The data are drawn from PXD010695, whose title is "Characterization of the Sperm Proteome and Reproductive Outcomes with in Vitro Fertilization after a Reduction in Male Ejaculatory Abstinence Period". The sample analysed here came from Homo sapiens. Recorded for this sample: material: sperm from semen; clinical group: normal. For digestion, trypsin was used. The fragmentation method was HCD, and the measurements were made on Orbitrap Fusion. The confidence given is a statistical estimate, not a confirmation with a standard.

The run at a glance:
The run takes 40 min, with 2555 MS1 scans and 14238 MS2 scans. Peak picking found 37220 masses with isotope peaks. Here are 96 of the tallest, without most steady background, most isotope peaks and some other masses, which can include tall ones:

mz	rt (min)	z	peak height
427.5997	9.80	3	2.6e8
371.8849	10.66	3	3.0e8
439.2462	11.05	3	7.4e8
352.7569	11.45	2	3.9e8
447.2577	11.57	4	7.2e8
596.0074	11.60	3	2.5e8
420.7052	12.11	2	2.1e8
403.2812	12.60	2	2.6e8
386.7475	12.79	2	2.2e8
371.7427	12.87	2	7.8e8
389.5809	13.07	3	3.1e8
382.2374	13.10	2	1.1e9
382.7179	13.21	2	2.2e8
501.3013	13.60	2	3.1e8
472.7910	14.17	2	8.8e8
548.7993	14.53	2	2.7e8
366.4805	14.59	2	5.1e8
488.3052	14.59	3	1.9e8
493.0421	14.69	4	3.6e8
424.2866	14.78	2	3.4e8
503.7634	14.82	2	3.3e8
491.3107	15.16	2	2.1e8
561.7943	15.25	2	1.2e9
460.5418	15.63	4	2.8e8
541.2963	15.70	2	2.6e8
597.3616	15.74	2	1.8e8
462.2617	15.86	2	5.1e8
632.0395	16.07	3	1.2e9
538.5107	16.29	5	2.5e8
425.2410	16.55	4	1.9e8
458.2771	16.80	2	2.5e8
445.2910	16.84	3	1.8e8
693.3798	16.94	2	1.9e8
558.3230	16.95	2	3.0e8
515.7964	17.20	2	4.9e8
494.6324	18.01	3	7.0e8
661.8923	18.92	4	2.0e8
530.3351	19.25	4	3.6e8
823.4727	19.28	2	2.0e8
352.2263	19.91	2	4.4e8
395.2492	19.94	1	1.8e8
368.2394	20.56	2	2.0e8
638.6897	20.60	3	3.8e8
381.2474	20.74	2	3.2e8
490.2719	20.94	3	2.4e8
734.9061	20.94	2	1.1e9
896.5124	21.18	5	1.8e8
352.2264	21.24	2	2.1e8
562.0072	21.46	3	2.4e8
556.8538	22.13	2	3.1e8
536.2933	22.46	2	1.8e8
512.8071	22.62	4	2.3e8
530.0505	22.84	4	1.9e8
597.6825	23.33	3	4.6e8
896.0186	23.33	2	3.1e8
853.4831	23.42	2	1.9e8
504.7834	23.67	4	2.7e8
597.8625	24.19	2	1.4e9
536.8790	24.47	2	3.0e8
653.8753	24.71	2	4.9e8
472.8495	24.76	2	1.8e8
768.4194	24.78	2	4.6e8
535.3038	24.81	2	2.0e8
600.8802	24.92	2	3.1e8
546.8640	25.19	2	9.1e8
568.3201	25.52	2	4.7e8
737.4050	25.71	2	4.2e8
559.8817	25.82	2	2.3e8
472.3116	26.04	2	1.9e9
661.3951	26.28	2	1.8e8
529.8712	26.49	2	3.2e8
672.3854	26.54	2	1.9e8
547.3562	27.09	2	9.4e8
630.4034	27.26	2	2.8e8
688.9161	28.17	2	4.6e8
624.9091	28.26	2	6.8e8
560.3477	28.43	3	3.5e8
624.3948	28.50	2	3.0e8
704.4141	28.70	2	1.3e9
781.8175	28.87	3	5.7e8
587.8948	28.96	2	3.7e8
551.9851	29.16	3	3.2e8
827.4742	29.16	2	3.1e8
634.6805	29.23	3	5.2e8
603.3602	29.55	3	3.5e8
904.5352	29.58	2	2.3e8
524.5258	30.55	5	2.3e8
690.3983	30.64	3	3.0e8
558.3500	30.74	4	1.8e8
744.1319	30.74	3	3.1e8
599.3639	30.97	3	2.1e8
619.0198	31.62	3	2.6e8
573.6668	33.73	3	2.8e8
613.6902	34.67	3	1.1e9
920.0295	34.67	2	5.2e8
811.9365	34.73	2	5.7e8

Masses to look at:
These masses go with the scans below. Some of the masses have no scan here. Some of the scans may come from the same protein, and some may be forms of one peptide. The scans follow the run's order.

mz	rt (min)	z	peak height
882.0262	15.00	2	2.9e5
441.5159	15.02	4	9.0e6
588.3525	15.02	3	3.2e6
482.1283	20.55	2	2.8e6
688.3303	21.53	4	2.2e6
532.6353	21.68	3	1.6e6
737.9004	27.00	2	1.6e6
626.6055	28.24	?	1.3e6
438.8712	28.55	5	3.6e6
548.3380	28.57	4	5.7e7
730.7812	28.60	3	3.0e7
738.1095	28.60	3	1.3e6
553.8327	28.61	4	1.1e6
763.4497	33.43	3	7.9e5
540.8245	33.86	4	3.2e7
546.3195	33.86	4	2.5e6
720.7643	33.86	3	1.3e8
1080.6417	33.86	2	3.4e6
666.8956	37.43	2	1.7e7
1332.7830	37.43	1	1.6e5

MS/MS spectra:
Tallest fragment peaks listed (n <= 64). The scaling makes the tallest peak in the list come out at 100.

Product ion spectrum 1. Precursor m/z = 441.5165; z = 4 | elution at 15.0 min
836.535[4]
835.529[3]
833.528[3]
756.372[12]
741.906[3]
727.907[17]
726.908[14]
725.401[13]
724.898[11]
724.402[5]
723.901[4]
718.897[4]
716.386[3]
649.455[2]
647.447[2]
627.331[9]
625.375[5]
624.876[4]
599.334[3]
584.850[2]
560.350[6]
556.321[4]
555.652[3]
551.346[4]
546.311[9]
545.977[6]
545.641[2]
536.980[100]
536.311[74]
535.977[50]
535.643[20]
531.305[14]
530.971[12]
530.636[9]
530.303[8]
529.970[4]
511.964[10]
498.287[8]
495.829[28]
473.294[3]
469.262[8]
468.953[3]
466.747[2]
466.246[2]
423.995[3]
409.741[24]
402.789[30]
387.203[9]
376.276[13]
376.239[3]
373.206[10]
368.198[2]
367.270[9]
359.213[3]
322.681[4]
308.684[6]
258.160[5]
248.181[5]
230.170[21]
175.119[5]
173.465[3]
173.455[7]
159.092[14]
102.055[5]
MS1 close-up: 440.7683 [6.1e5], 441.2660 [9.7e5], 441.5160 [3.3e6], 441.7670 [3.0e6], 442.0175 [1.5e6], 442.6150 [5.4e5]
First choice: (+229.16)-EREEWAK(+229.16)K(+229.16) (confident)
Protein: Cytochrome b-c1 complex subunit 7 (UQCRB, P14927)
Matched peaks:
836.535[4] [unknown]
835.529[3] [unknown]
833.528[3] [unknown]
756.372[12] [b4-NH3]
741.906[3] [unknown]
727.907[17] [unknown]
726.908[14] [unknown]
725.401[13] [unknown]
724.898[11] [unknown]
724.402[5] [unknown]
723.901[4] [unknown]
718.897[4] [unknown]
716.386[3] [unknown]
649.455[2] [unknown]
647.447[2] [unknown]
627.331[9] [b3-NH3]
625.375[5] [y6 2+ isotope]
624.876[4] [y6 2+]
599.334[3] [unknown]
584.850[2] [unknown]
560.350[6] [y5 2+]
556.321[4] [unknown]
555.652[3] [unknown]
551.346[4] [y5-H2O 2+]
546.311[9] [unknown]
545.977[6] [unknown]
545.641[2] [unknown]
536.980[100] [unknown]
536.311[74] [unknown]
535.977[50] [unknown]
535.643[20] [unknown]
531.305[14] [unknown]
530.971[12] [unknown]
530.636[9] [unknown]
530.303[8] [unknown]
529.970[4] [unknown]
511.964[10] [unknown]
498.287[8] [b2-NH3]
495.829[28] [y4 2+]
473.294[3] [unknown]
469.262[8] [unknown]
468.953[3] [y7 3+]
466.747[2] [unknown]
466.246[2] [unknown]
423.995[3] [unknown]
409.741[24] [unknown]
402.789[30] [y3 2+]
387.203[9] [b4 2+]
376.276[13] [y1]
376.239[3] [unknown]
373.206[10] [unknown]
368.198[2] [unknown]
367.270[9] [y2 2+]
359.213[3] [b1]
322.681[4] [b3 2+]
308.684[6] [unknown]
258.160[5] [b2 2+]
248.181[5] [unknown]
230.170[21] [intact tag]
175.119[5] [unknown]
173.465[3] [unknown]
173.455[7] [unknown]
159.092[14] [imm(W)]
102.055[5] [imm(E)]

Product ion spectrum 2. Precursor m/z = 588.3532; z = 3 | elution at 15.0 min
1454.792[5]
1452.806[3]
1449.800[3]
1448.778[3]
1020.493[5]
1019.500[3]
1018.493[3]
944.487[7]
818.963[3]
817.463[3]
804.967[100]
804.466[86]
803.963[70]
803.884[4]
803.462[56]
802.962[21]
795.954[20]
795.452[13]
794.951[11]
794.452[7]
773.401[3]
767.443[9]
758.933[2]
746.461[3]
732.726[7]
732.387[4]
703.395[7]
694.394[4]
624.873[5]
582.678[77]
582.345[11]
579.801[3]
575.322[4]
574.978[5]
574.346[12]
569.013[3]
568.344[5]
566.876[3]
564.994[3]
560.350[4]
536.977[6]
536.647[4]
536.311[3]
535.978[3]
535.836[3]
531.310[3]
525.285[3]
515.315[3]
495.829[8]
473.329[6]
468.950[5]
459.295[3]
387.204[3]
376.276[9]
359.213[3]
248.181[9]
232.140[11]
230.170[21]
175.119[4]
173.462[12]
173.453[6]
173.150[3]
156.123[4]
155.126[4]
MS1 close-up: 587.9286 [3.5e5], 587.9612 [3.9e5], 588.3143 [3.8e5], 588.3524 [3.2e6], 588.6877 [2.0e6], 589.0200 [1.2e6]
The same neutral mass as scan 1, at another charge and at about the same time. Shared peaks include that scan's b1, b4 2+, y1, y4 2+, y5 2+, y6 2+ and y7 3+.
First choice: (+229.16)-EREEWAK(+229.16)K(+229.16) (fairly confident)
Protein: Cytochrome b-c1 complex subunit 7 (UQCRB, P14927)
Matched peaks:
1454.792[5] [unknown]
1452.806[3] [unknown]
1449.800[3] [unknown]
1448.778[3] [unknown]
1020.493[5] [unknown]
1019.500[3] [unknown]
1018.493[3] [unknown]
944.487[7] [unknown]
818.963[3] [unknown]
817.463[3] [unknown]
804.967[100] [unknown]
804.466[86] [unknown]
803.963[70] [unknown]
803.884[4] [unknown]
803.462[56] [unknown]
802.962[21] [unknown]
795.954[20] [unknown]
795.452[13] [unknown]
794.951[11] [unknown]
794.452[7] [unknown]
773.401[3] [b4]
767.443[9] [unknown]
758.933[2] [unknown]
746.461[3] [unknown]
732.726[7] [unknown]
732.387[4] [unknown]
703.395[7] [unknown]
694.394[4] [b7 2+]
624.873[5] [y6 2+]
582.678[77] [precursor-NH3 3+]
582.345[11] [precursor-H2O 3+]
579.801[3] [unknown]
575.322[4] [unknown]
574.978[5] [unknown]
574.346[12] [unknown]
569.013[3] [unknown]
568.344[5] [unknown]
566.876[3] [unknown]
564.994[3] [unknown]
560.350[4] [y5 2+]
536.977[6] [unknown]
536.647[4] [unknown]
536.311[3] [unknown]
535.978[3] [unknown]
535.836[3] [unknown]
531.310[3] [unknown]
525.285[3] [unknown]
515.315[3] [b2]
495.829[8] [y4 2+]
473.329[6] [unknown]
468.950[5] [y7 3+]
459.295[3] [unknown]
387.204[3] [b4 2+]
376.276[9] [y1]
359.213[3] [b1]
248.181[9] [unknown]
232.140[11] [unknown]
230.170[21] [intact tag]
175.119[4] [unknown]
173.462[12] [unknown]
173.453[6] [unknown]
173.150[3] [unknown]
156.123[4] [unknown]
155.126[4] [unknown]

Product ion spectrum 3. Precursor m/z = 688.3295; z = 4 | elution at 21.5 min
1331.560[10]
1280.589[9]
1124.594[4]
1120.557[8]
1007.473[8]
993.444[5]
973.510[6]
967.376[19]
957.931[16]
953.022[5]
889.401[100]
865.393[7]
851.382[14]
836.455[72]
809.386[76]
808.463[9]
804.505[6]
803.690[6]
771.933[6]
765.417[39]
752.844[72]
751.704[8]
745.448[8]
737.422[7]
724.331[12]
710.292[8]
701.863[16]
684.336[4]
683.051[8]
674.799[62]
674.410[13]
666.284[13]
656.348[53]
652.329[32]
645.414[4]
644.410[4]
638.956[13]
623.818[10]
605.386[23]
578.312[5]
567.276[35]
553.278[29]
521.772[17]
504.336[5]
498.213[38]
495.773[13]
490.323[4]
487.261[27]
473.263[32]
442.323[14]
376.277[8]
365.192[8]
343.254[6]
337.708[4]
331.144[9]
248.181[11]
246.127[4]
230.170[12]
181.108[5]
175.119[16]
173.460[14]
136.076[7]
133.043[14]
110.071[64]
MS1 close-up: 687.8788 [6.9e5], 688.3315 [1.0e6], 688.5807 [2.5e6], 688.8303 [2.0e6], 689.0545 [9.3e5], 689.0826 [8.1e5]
First choice: (+229.16)-LVYC(+57.02)AHC(+57.02)LGVPGARPC(+57.02)PDYC(+57.02)R (confident)
Protein: Glypican-1 (GPC1, P35052)
Matched peaks:
1331.560[10] [y11-NH3]
1280.589[9] [unknown]
1124.594[4] [unknown]
1120.557[8] [unknown]
1007.473[8] [unknown]
993.444[5] [y17 2+]
973.510[6] [b6]
967.376[19] [y7]
957.931[16] [y16 2+]
953.022[5] [unknown]
889.401[100] [y15 2+]
865.393[7] [unknown]
851.382[14] [unknown]
836.455[72] [b5]
809.386[76] [y14 2+]
808.463[9] [a5]
804.505[6] [unknown]
803.690[6] [unknown]
771.933[6] [unknown]
765.417[39] [b4]
752.844[72] [y13 2+]
751.704[8] [b18 3+]
745.448[8] [unknown]
737.422[7] [a4]
724.331[12] [y12 2+]
710.292[8] [y5]
701.863[16] [b10 2+]
684.336[4] [unknown]
683.051[8] [unknown]
674.799[62] [y11 2+]
674.410[13] [unknown]
666.284[13] [y11-NH3 2+]
656.348[53] [unknown]
652.329[32] [b9 2+]
645.414[4] [unknown]
644.410[4] [unknown]
638.956[13] [y16 3+]
623.818[10] [b8 2+]
605.386[23] [b3]
578.312[5] [unknown]
567.276[35] [b7 2+]
553.278[29] [unknown]
521.772[17] [unknown]
504.336[5] [unknown]
498.213[38] [y3]
495.773[13] [unknown]
490.323[4] [unknown]
487.261[27] [b6 2+]
473.263[32] [unknown]
442.323[14] [b2]
376.277[8] [unknown]
365.192[8] [unknown]
343.254[6] [b1]
337.708[4] [unknown]
331.144[9] [int(C(+57.02)LG)]
248.181[11] [unknown]
246.127[4] [unknown]
230.170[12] [intact tag]
181.108[5] [unknown]
175.119[16] [y1]
173.460[14] [unknown]
136.076[7] [imm(Y)]
133.043[14] [imm(C(cam))]
110.071[64] [imm(H)]

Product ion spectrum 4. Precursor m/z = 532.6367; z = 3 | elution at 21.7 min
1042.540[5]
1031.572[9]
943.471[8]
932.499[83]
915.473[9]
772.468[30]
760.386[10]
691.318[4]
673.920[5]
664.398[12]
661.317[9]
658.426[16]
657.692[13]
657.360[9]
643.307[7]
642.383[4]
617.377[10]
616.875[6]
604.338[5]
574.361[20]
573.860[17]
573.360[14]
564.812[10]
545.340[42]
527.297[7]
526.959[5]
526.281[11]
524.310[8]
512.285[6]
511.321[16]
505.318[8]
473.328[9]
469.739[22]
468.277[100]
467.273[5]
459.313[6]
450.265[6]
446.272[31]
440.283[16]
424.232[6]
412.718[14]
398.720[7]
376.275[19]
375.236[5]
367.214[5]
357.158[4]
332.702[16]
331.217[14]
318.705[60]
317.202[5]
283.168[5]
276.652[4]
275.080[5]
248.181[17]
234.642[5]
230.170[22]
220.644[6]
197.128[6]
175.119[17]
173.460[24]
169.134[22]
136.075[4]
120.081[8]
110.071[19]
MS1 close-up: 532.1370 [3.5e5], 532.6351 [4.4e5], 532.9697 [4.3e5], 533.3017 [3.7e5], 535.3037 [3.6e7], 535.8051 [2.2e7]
First choice: (+229.16)-THPVC(+57.02)NLVASLR (confident)
Protein: Ubiquitin conjugation factor E4 B (UBE4B, O95155)
Matched peaks:
1042.540[5] [unknown]
1031.572[9] [y9]
943.471[8] [unknown]
932.499[83] [y8]
915.473[9] [y8-NH3]
772.468[30] [y7]
760.386[10] [unknown]
691.318[4] [unknown]
673.920[5] [unknown]
664.398[12] [b4]
661.317[9] [unknown]
658.426[16] [y6]
657.692[13] [unknown]
657.360[9] [unknown]
643.307[7] [unknown]
642.383[4] [unknown]
617.377[10] [unknown]
616.875[6] [unknown]
604.338[5] [unknown]
574.361[20] [unknown]
573.860[17] [unknown]
573.360[14] [unknown]
564.812[10] [y10 2+]
545.340[42] [y5]
527.297[7] [precursor-NH3 3+ isotope]
526.959[5] [precursor-NH3 3+]
526.281[11] [b7 2+]
524.310[8] [unknown]
512.285[6] [unknown]
511.321[16] [unknown]
505.318[8] [unknown]
473.328[9] [unknown]
469.739[22] [b6 2+]
468.277[100] [b2]
467.273[5] [unknown]
459.313[6] [unknown]
450.265[6] [b2-H2O]
446.272[31] [y4]
440.283[16] [a2]
424.232[6] [unknown]
412.718[14] [b5 2+]
398.720[7] [unknown]
376.275[19] [unknown]
375.236[5] [y3]
367.214[5] [unknown]
357.158[4] [int(PVC(+57.02))]
332.702[16] [b4 2+]
331.217[14] [b1]
318.705[60] [unknown]
317.202[5] [unknown]
283.168[5] [b3 2+]
276.652[4] [unknown]
275.080[5] [int(C(+57.02)N)]
248.181[17] [unknown]
234.642[5] [b2 2+]
230.170[22] [intact tag]
220.644[6] [unknown]
197.128[6] [int(PV)]
175.119[17] [y1]
173.460[24] [unknown]
169.134[22] [int(PV-CO)]
136.075[4] [unknown]
120.081[8] [unknown]
110.071[19] [imm(H)]

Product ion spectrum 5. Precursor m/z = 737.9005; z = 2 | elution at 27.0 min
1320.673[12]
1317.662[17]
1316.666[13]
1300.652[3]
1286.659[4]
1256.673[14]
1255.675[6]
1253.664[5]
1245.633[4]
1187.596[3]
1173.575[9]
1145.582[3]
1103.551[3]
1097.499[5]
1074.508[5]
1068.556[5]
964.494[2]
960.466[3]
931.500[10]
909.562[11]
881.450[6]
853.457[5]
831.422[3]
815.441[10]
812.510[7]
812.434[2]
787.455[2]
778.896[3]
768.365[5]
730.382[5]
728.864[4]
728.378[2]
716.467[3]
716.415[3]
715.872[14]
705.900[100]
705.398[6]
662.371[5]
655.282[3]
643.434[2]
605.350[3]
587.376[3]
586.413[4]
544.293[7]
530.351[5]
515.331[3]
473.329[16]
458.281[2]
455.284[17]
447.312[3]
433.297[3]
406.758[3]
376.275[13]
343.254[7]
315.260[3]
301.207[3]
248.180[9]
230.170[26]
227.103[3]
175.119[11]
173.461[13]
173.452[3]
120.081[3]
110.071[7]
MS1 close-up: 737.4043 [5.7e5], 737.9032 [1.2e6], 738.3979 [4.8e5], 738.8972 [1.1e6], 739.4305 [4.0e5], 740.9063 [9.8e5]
First choice: (+229.16)-AAGDWTENLIR (fairly confident)
Protein: NADPH oxidase 1 (NOX1, Q9Y5S8)
Matched peaks:
1320.673[12] [unknown]
1317.662[17] [unknown]
1316.666[13] [unknown]
1300.652[3] [unknown]
1286.659[4] [unknown]
1256.673[14] [unknown]
1255.675[6] [unknown]
1253.664[5] [unknown]
1245.633[4] [unknown]
1187.596[3] [b9]
1173.575[9] [unknown]
1145.582[3] [unknown]
1103.551[3] [y9]
1097.499[5] [unknown]
1074.508[5] [b8]
1068.556[5] [unknown]
964.494[2] [unknown]
960.466[3] [b7]
931.500[10] [y7]
909.562[11] [unknown]
881.450[6] [unknown]
853.457[5] [unknown]
831.422[3] [b6]
815.441[10] [unknown]
812.510[7] [unknown]
812.434[2] [unknown]
787.455[2] [unknown]
778.896[3] [unknown]
768.365[5] [unknown]
730.382[5] [unknown]
728.864[4] [unknown]
728.378[2] [unknown]
716.467[3] [unknown]
716.415[3] [unknown]
715.872[14] [unknown]
705.900[100] [unknown]
705.398[6] [unknown]
662.371[5] [unknown]
655.282[3] [unknown]
643.434[2] [unknown]
605.350[3] [unknown]
587.376[3] [unknown]
586.413[4] [unknown]
544.293[7] [b4]
530.351[5] [unknown]
515.331[3] [y4]
473.329[16] [unknown]
458.281[2] [unknown]
455.284[17] [unknown]
447.312[3] [unknown]
433.297[3] [unknown]
406.758[3] [unknown]
376.275[13] [unknown]
343.254[7] [unknown]
315.260[3] [unknown]
301.207[3] [b1]
248.180[9] [unknown]
230.170[26] [intact tag]
227.103[3] [unknown]
175.119[11] [y1]
173.461[13] [unknown]
173.452[3] [unknown]
120.081[3] [unknown]
110.071[7] [unknown]

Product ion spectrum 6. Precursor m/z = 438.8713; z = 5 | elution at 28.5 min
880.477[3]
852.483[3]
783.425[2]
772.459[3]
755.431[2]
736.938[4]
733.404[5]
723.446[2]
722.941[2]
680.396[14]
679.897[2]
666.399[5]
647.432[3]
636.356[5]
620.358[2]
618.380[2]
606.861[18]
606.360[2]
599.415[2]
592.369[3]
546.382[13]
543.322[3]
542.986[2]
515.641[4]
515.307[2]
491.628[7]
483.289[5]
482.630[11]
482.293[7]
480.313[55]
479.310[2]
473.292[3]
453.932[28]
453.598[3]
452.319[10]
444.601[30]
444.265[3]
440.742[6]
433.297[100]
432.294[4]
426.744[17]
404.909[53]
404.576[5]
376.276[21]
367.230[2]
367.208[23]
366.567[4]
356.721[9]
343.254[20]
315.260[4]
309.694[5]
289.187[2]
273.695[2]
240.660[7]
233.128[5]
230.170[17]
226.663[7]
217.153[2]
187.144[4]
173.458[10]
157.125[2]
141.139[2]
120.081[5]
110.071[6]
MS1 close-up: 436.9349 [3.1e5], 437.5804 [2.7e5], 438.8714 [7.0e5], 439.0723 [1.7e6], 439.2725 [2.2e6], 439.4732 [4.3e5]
First choice: (+229.16)-LHPYK(+229.16)DFIATLGK(+229.16) (confident)
Protein: Prostatic acid phosphatase (ACP3, P15309)
Matched peaks:
880.477[3] [int(PYK(+229.16)DF)]
852.483[3] [unknown]
783.425[2] [int(YK(+229.16)DF)]
772.459[3] [b9 2+]
755.431[2] [unknown]
736.938[4] [b8 2+]
733.404[5] [int(PYK(+229.16)D)]
723.446[2] [unknown]
722.941[2] [unknown]
680.396[14] [b7 2+]
679.897[2] [unknown]
666.399[5] [unknown]
647.432[3] [y4]
636.356[5] [int(YK(+229.16)D)]
620.358[2] [int(K(+229.16)DF)]
618.380[2] [int(PYK(+229.16))]
606.861[18] [b6 2+]
606.360[2] [unknown]
599.415[2] [unknown]
592.369[3] [unknown]
546.382[13] [y3]
543.322[3] [unknown]
542.986[2] [unknown]
515.641[4] [unknown]
515.307[2] [b9 3+]
491.628[7] [b8 3+]
483.289[5] [unknown]
482.630[11] [unknown]
482.293[7] [unknown]
480.313[55] [b2]
479.310[2] [unknown]
473.292[3] [int(K(+229.16)D)]
453.932[28] [b7 3+]
453.598[3] [unknown]
452.319[10] [a2]
444.601[30] [unknown]
444.265[3] [unknown]
440.742[6] [unknown]
433.297[100] [y2]
432.294[4] [unknown]
426.744[17] [unknown]
404.909[53] [b6 3+]
404.576[5] [unknown]
376.276[21] [y1]
367.230[2] [unknown]
367.208[23] [unknown]
366.567[4] [b5 3+]
356.721[9] [unknown]
343.254[20] [b1]
315.260[4] [a1]
309.694[5] [unknown]
289.187[2] [b3 2+]
273.695[2] [y3 2+]
240.660[7] [b2 2+]
233.128[5] [unknown]
230.170[17] [intact tag]
226.663[7] [unknown]
217.153[2] [y2 2+]
187.144[4] [unknown]
173.458[10] [unknown]
157.125[2] [unknown]
141.139[2] [unknown]
120.081[5] [imm(F)]
110.071[6] [imm(H)]

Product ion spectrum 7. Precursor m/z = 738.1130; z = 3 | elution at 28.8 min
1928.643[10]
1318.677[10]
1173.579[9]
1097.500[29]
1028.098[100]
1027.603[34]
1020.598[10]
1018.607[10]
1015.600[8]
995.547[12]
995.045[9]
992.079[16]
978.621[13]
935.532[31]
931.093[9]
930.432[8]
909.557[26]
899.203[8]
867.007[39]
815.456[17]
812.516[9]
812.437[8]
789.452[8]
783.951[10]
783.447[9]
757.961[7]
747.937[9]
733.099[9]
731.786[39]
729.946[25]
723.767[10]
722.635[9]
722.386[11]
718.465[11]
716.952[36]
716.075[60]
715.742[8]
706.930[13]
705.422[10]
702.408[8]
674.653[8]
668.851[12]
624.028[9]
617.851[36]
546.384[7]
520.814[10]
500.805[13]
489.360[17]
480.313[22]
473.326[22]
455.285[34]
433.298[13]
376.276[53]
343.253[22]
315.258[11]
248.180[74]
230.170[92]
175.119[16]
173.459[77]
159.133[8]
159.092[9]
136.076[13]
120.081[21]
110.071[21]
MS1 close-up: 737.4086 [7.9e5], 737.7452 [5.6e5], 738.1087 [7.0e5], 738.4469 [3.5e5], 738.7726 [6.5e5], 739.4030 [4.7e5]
Compared with scan 6, the neutral mass is about 22.00 Da heavier. Recurring here: that scan's b1, b2, y1, y2 and y3. Moved by the same mass, divided by the ion's charge: that scan's b6 2+ to 617.851, b8 2+ to 747.937, b9 2+ to 783.447.
First choice: (+229.16)-LHPYK(+229.16)DFIATLGK(+229.16) and a sodium ion in place of a proton (+21.982 Da), position not fixed by the fragments (fairly confident)
Protein: Prostatic acid phosphatase (ACP3, P15309)
Matched peaks:
1928.643[10] [unknown]
1318.677[10] [unknown]
1173.579[9] [unknown]
1097.500[29] [unknown]
1028.098[100] [unknown]
1027.603[34] [unknown]
1020.598[10] [unknown]
1018.607[10] [unknown]
1015.600[8] [unknown]
995.547[12] [unknown]
995.045[9] [unknown]
992.079[16] [unknown]
978.621[13] [y7]
935.532[31] [y12 2+]
931.093[9] [unknown]
930.432[8] [unknown]
909.557[26] [unknown]
899.203[8] [unknown]
867.007[39] [y11 2+]
815.456[17] [unknown]
812.516[9] [unknown]
812.437[8] [unknown]
789.452[8] [unknown]
783.951[10] [b9 2+ isotope]
783.447[9] [b9 2+]
757.961[7] [unknown]
747.937[9] [b8 2+]
733.099[9] [unknown]
731.786[39] [unknown]
729.946[25] [unknown]
723.767[10] [unknown]
722.635[9] [unknown]
722.386[11] [unknown]
718.465[11] [y5]
716.952[36] [unknown]
716.075[60] [unknown]
715.742[8] [unknown]
706.930[13] [unknown]
705.422[10] [unknown]
702.408[8] [unknown]
674.653[8] [unknown]
668.851[12] [unknown]
624.028[9] [y12 3+]
617.851[36] [b6 2+]
546.384[7] [y3]
520.814[10] [unknown]
500.805[13] [unknown]
489.360[17] [unknown]
480.313[22] [b2]
473.326[22] [unknown]
455.285[34] [unknown]
433.298[13] [y2]
376.276[53] [y1]
343.253[22] [b1]
315.258[11] [a1]
248.180[74] [unknown]
230.170[92] [intact tag]
175.119[16] [unknown]
173.459[77] [unknown]
159.133[8] [unknown]
159.092[9] [unknown]
136.076[13] [imm(Y)]
120.081[21] [imm(F)]
110.071[21] [imm(H)]

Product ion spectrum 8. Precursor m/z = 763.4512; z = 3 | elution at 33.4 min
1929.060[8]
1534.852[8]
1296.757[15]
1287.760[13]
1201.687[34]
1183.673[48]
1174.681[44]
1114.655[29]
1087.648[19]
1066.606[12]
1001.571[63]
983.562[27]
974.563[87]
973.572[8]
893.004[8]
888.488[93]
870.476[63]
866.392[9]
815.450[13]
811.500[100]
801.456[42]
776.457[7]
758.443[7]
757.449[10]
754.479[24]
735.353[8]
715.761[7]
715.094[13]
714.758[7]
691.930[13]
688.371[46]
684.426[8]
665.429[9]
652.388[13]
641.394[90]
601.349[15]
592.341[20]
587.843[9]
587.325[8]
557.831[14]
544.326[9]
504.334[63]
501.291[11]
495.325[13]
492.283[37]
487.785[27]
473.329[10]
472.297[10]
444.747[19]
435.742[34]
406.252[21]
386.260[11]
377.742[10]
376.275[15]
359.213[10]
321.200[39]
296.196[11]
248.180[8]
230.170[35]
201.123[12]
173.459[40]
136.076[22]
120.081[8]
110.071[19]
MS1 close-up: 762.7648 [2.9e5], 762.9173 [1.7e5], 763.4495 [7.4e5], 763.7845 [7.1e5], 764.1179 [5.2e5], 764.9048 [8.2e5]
First choice: (+229.16)-ELSELSLLSLYGIHK(+229.16)Q (confident)
Protein: Prostatic acid phosphatase (ACP3, P15309)
Matched peaks:
1929.060[8] [unknown]
1534.852[8] [b12]
1296.757[15] [b10-H2O]
1287.760[13] [y9]
1201.687[34] [b9]
1183.673[48] [b9-H2O]
1174.681[44] [y8]
1114.655[29] [b8]
1087.648[19] [y7]
1066.606[12] [unknown]
1001.571[63] [b7]
983.562[27] [b7-H2O]
974.563[87] [y6]
973.572[8] [a7]
893.004[8] [b14 2+]
888.488[93] [b6]
870.476[63] [b6-H2O]
866.392[9] [unknown]
815.450[13] [unknown]
811.500[100] [y5]
801.456[42] [b5]
776.457[7] [unknown]
758.443[7] [unknown]
757.449[10] [precursor-H2O 3+]
754.479[24] [y4]
735.353[8] [unknown]
715.761[7] [unknown]
715.094[13] [unknown]
714.758[7] [unknown]
691.930[13] [unknown]
688.371[46] [b4]
684.426[8] [unknown]
665.429[9] [int(GIHK(+229.16))]
652.388[13] [unknown]
641.394[90] [y3]
601.349[15] [unknown]
592.341[20] [unknown]
587.843[9] [y8 2+]
587.325[8] [unknown]
557.831[14] [unknown]
544.326[9] [y7 2+]
504.334[63] [y2]
501.291[11] [unknown]
495.325[13] [int(HK(+229.16))]
492.283[37] [unknown]
487.785[27] [y6 2+]
473.329[10] [unknown]
472.297[10] [b2]
444.747[19] [unknown]
435.742[34] [unknown]
406.252[21] [y5 2+]
386.260[11] [unknown]
377.742[10] [y4 2+]
376.275[15] [unknown]
359.213[10] [b1]
321.200[39] [y3 2+]
296.196[11] [unknown]
248.180[8] [unknown]
230.170[35] [intact tag]
201.123[12] [int(LS)]
173.459[40] [unknown]
136.076[22] [imm(Y)]
120.081[8] [unknown]
110.071[19] [imm(H)]

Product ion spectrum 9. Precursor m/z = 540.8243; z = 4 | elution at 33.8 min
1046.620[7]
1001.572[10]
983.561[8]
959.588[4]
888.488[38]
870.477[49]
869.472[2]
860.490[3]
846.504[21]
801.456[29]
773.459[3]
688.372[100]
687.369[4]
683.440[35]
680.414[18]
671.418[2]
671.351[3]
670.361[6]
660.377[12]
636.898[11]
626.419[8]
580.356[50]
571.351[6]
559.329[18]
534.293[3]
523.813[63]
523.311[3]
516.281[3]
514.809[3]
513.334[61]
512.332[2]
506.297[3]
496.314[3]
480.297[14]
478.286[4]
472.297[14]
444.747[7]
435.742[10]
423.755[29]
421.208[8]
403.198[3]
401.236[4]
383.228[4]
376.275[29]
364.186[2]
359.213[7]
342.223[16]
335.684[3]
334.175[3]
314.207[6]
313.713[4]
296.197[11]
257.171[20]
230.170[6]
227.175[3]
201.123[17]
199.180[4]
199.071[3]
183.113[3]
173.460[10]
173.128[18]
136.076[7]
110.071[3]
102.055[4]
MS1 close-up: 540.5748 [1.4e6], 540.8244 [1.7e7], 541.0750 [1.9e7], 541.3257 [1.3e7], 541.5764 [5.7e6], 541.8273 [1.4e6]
Relative to scan 8, this peptide measures about 128.06 Da lighter. Shared peaks include scan 8's b1, b2, b4, b5, b6 and b7. Moved by the same mass, divided by the ion's charge: scan 8's y2 to 376.275 (y1 here), y3 to 513.334 (y2 here), y3 2+ to 257.171 (y2 2+ here), y4 to 626.419 (y3 here), y4 2+ to 313.713 (y3 2+ here).
First choice: (+229.16)-ELSELSLLSLYGIHK(+229.16) (confident)
Protein: Prostatic acid phosphatase (ACP3, P15309)
Matched peaks:
1046.620[7] [y7]
1001.572[10] [b7]
983.561[8] [b7-H2O]
959.588[4] [y6]
888.488[38] [b6]
870.477[49] [b6-H2O]
869.472[2] [unknown]
860.490[3] [a6]
846.504[21] [y5]
801.456[29] [b5]
773.459[3] [a5]
688.372[100] [b4]
687.369[4] [unknown]
683.440[35] [y4]
680.414[18] [y10 2+]
671.418[2] [unknown]
671.351[3] [unknown]
670.361[6] [b4-H2O]
660.377[12] [a4]
636.898[11] [y9 2+]
626.419[8] [y3]
580.356[50] [y8 2+]
571.351[6] [y8-H2O 2+]
559.329[18] [b3]
534.293[3] [unknown]
523.813[63] [y7 2+]
523.311[3] [unknown]
516.281[3] [unknown]
514.809[3] [y7-H2O 2+]
513.334[61] [y2]
512.332[2] [unknown]
506.297[3] [unknown]
496.314[3] [unknown]
480.297[14] [y6 2+]
478.286[4] [unknown]
472.297[14] [b2]
444.747[7] [unknown]
435.742[10] [unknown]
423.755[29] [y5 2+]
421.208[8] [int(SLYG)]
403.198[3] [unknown]
401.236[4] [unknown]
383.228[4] [unknown]
376.275[29] [y1]
364.186[2] [int(SLY)]
359.213[7] [b1]
342.223[16] [y4 2+]
335.684[3] [unknown]
334.175[3] [int(LYG)]
314.207[6] [int(LSL)]
313.713[4] [y3 2+]
296.197[11] [int(LSL-H2O)]
257.171[20] [y2 2+]
230.170[6] [intact tag]
227.175[3] [int(LL)]
201.123[17] [int(LS)]
199.180[4] [int(LL-CO)]
199.071[3] [unknown]
183.113[3] [int(LS-H2O)]
173.460[10] [unknown]
173.128[18] [int(LS-CO)]
136.076[7] [imm(Y)]
110.071[3] [imm(H)]
102.055[4] [imm(E)]

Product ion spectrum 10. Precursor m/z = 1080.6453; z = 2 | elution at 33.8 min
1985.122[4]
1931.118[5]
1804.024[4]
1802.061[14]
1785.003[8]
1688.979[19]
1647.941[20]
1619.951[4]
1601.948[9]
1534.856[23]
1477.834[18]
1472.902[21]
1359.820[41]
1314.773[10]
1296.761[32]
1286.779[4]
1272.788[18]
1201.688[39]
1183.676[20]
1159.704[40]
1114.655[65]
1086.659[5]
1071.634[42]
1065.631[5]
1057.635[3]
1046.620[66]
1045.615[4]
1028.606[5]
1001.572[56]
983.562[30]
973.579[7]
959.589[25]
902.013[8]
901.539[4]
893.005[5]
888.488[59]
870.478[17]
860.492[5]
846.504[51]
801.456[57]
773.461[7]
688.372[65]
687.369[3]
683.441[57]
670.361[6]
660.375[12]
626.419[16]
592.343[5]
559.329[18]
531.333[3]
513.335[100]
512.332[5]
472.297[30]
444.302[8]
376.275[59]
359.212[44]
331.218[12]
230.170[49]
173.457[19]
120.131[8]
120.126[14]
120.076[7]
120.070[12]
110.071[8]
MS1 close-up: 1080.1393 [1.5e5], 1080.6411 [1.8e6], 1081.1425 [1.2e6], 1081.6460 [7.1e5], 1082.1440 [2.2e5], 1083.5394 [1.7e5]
Same neutral mass as scan 9, at another charge and at about the same time. The peaks in common include that scan's b7, y1, y2, y3, y4, y5, y6 and y7.
First choice: (+229.16)-ELSELSLLSLYGIHK(+229.16) (fairly confident)
Protein: Prostatic acid phosphatase (ACP3, P15309)
Matched peaks:
1985.122[4] [unknown]
1931.118[5] [unknown]
1804.024[4] [unknown]
1802.061[14] [y14]
1785.003[8] [b14]
1688.979[19] [y13]
1647.941[20] [b13]
1619.951[4] [a13]
1601.948[9] [y12]
1534.856[23] [b12]
1477.834[18] [b11]
1472.902[21] [y11]
1359.820[41] [y10]
1314.773[10] [b10]
1296.761[32] [b10-H2O]
1286.779[4] [a10]
1272.788[18] [y9]
1201.688[39] [b9]
1183.676[20] [b9-H2O]
1159.704[40] [y8]
1114.655[65] [b8]
1086.659[5] [a8]
1071.634[42] [precursor-H2O 2+]
1065.631[5] [unknown]
1057.635[3] [unknown]
1046.620[66] [y7]
1045.615[4] [unknown]
1028.606[5] [y7-H2O]
1001.572[56] [b7]
983.562[30] [b7-H2O]
973.579[7] [a7]
959.589[25] [y6]
902.013[8] [unknown]
901.539[4] [y14 2+]
893.005[5] [b14 2+]
888.488[59] [b6]
870.478[17] [b6-H2O]
860.492[5] [a6]
846.504[51] [y5]
801.456[57] [b5]
773.461[7] [a5]
688.372[65] [b4]
687.369[3] [unknown]
683.441[57] [y4]
670.361[6] [b4-H2O]
660.375[12] [a4]
626.419[16] [y3]
592.343[5] [unknown]
559.329[18] [b3]
531.333[3] [a3]
513.335[100] [y2]
512.332[5] [unknown]
472.297[30] [b2]
444.302[8] [a2]
376.275[59] [y1]
359.212[44] [b1]
331.218[12] [a1]
230.170[49] [intact tag]
173.457[19] [unknown]
120.131[8] [unknown]
120.126[14] [unknown]
120.076[7] [unknown]
120.070[12] [unknown]
110.071[8] [imm(H)]

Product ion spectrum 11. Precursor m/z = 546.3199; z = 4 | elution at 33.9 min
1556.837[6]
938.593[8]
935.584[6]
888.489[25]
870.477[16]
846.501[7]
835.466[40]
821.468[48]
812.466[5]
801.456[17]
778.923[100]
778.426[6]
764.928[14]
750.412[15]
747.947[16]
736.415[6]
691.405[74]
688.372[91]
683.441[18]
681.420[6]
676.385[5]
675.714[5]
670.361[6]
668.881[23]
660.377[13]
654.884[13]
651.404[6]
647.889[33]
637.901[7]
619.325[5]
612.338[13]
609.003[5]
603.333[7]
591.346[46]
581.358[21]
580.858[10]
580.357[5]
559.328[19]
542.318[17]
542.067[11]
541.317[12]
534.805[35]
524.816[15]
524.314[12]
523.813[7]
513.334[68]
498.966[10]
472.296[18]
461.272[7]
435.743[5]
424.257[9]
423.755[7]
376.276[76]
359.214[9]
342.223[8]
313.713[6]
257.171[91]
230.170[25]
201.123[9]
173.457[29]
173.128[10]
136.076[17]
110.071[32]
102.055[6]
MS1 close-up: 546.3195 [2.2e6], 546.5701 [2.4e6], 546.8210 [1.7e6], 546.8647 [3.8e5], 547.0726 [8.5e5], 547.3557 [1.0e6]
First choice: no confident match

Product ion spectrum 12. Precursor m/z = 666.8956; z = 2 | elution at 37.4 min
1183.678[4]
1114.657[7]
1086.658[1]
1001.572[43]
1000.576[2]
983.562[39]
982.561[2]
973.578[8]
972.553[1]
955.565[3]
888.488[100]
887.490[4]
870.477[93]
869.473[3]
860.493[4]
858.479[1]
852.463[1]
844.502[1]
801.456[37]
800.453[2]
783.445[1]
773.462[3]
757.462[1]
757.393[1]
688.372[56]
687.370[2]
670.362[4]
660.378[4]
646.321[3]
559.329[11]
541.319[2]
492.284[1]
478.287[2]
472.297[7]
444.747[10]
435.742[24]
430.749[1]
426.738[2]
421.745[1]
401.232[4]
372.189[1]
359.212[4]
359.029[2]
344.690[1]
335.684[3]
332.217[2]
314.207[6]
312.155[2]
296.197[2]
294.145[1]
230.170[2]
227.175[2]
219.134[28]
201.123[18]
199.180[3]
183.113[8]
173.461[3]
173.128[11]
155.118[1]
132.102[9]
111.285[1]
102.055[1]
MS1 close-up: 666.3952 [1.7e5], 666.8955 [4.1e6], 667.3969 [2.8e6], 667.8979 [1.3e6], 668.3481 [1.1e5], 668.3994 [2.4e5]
Relative to scan 9, this peptide measures about 827.49 Da lighter. The peaks in common include scan 9's b1, b2, b3, b4, b5, b6 and b7. Moved by the same mass: that scan's y7 to 219.134 (y2 here).
First choice: (+229.16)-ELSELSLLSL (confident)
Protein: Prostatic acid phosphatase (ACP3, P15309)
Matched peaks:
1183.678[4] [b9-H2O]
1114.657[7] [b8]
1086.658[1] [a8]
1001.572[43] [b7]
1000.576[2] [unknown]
983.562[39] [b7-H2O]
982.561[2] [unknown]
973.578[8] [a7]
972.553[1] [unknown]
955.565[3] [unknown]
888.488[100] [b6]
887.490[4] [unknown]
870.477[93] [b6-H2O]
869.473[3] [unknown]
860.493[4] [a6]
858.479[1] [unknown]
852.463[1] [unknown]
844.502[1] [unknown]
801.456[37] [b5]
800.453[2] [unknown]
783.445[1] [b5-H2O]
773.462[3] [a5]
757.462[1] [unknown]
757.393[1] [unknown]
688.372[56] [b4]
687.370[2] [unknown]
670.362[4] [b4-H2O]
660.378[4] [a4]
646.321[3] [unknown]
559.329[11] [b3]
541.319[2] [b3-H2O]
492.284[1] [unknown]
478.287[2] [unknown]
472.297[7] [b2]
444.747[10] [unknown]
435.742[24] [unknown]
430.749[1] [unknown]
426.738[2] [unknown]
421.745[1] [unknown]
401.232[4] [unknown]
372.189[1] [unknown]
359.212[4] [b1]
359.029[2] [unknown]
344.690[1] [unknown]
335.684[3] [unknown]
332.217[2] [y3]
314.207[6] [y3-H2O]
312.155[2] [unknown]
296.197[2] [unknown]
294.145[1] [unknown]
230.170[2] [intact tag]
227.175[2] [int(LL)]
219.134[28] [y2]
201.123[18] [y2-H2O]
199.180[3] [int(LL-CO)]
183.113[8] [unknown]
173.461[3] [unknown]
173.128[11] [unknown]
155.118[1] [unknown]
132.102[9] [y1]
111.285[1] [unknown]
102.055[1] [imm(E)]

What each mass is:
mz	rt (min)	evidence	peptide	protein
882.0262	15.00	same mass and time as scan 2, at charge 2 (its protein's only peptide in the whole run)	(+229.16)-EREEWAK(+229.16)K(+229.16)	UQCRB (rests on one peptide)
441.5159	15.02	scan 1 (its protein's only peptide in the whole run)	(+229.16)-EREEWAK(+229.16)K(+229.16)	UQCRB (rests on one peptide)
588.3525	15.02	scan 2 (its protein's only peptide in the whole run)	(+229.16)-EREEWAK(+229.16)K(+229.16)	UQCRB (rests on one peptide)
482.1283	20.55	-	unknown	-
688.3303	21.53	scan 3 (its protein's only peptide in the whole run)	(+229.16)-LVYC(+57.02)AHC(+57.02)LGVPGARPC(+57.02)PDYC(+57.02)R	GPC1 (rests on one peptide)
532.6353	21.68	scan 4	(+229.16)-THPVC(+57.02)NLVASLR	UBE4B
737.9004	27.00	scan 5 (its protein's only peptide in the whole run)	(+229.16)-AAGDWTENLIR	NOX1 (rests on one peptide)
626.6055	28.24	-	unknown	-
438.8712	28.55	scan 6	(+229.16)-LHPYK(+229.16)DFIATLGK(+229.16)	ACP3
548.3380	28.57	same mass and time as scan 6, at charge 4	(+229.16)-LHPYK(+229.16)DFIATLGK(+229.16)	ACP3
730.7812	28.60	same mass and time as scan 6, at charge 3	(+229.16)-LHPYK(+229.16)DFIATLGK(+229.16)	ACP3
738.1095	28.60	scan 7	(+229.16)-LHPYK(+229.16)DFIATLGK(+229.16) with a sodium ion in place of a proton (+21.982 Da) (unlocalised)	ACP3
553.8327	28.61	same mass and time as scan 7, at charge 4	(+229.16)-LHPYK(+229.16)DFIATLGK(+229.16), carrying a sodium ion in place of a proton (+21.982 Da) at an undetermined site	ACP3
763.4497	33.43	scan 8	(+229.16)-ELSELSLLSLYGIHK(+229.16)Q	ACP3
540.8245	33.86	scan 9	(+229.16)-ELSELSLLSLYGIHK(+229.16)	ACP3
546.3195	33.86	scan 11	unknown	-
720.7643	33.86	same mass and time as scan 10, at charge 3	(+229.16)-ELSELSLLSLYGIHK(+229.16)	ACP3
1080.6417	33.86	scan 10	(+229.16)-ELSELSLLSLYGIHK(+229.16)	ACP3
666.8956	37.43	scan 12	(+229.16)-ELSELSLLSL	ACP3
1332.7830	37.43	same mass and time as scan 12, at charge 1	(+229.16)-ELSELSLLSL	ACP3

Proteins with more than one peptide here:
- Scans 6, 7, 8, 9, 10 and 12: 4 peptides of Prostatic acid phosphatase (ACP3, P15309). These scans cover residues 181-193 and 237-252 of its 386 residues.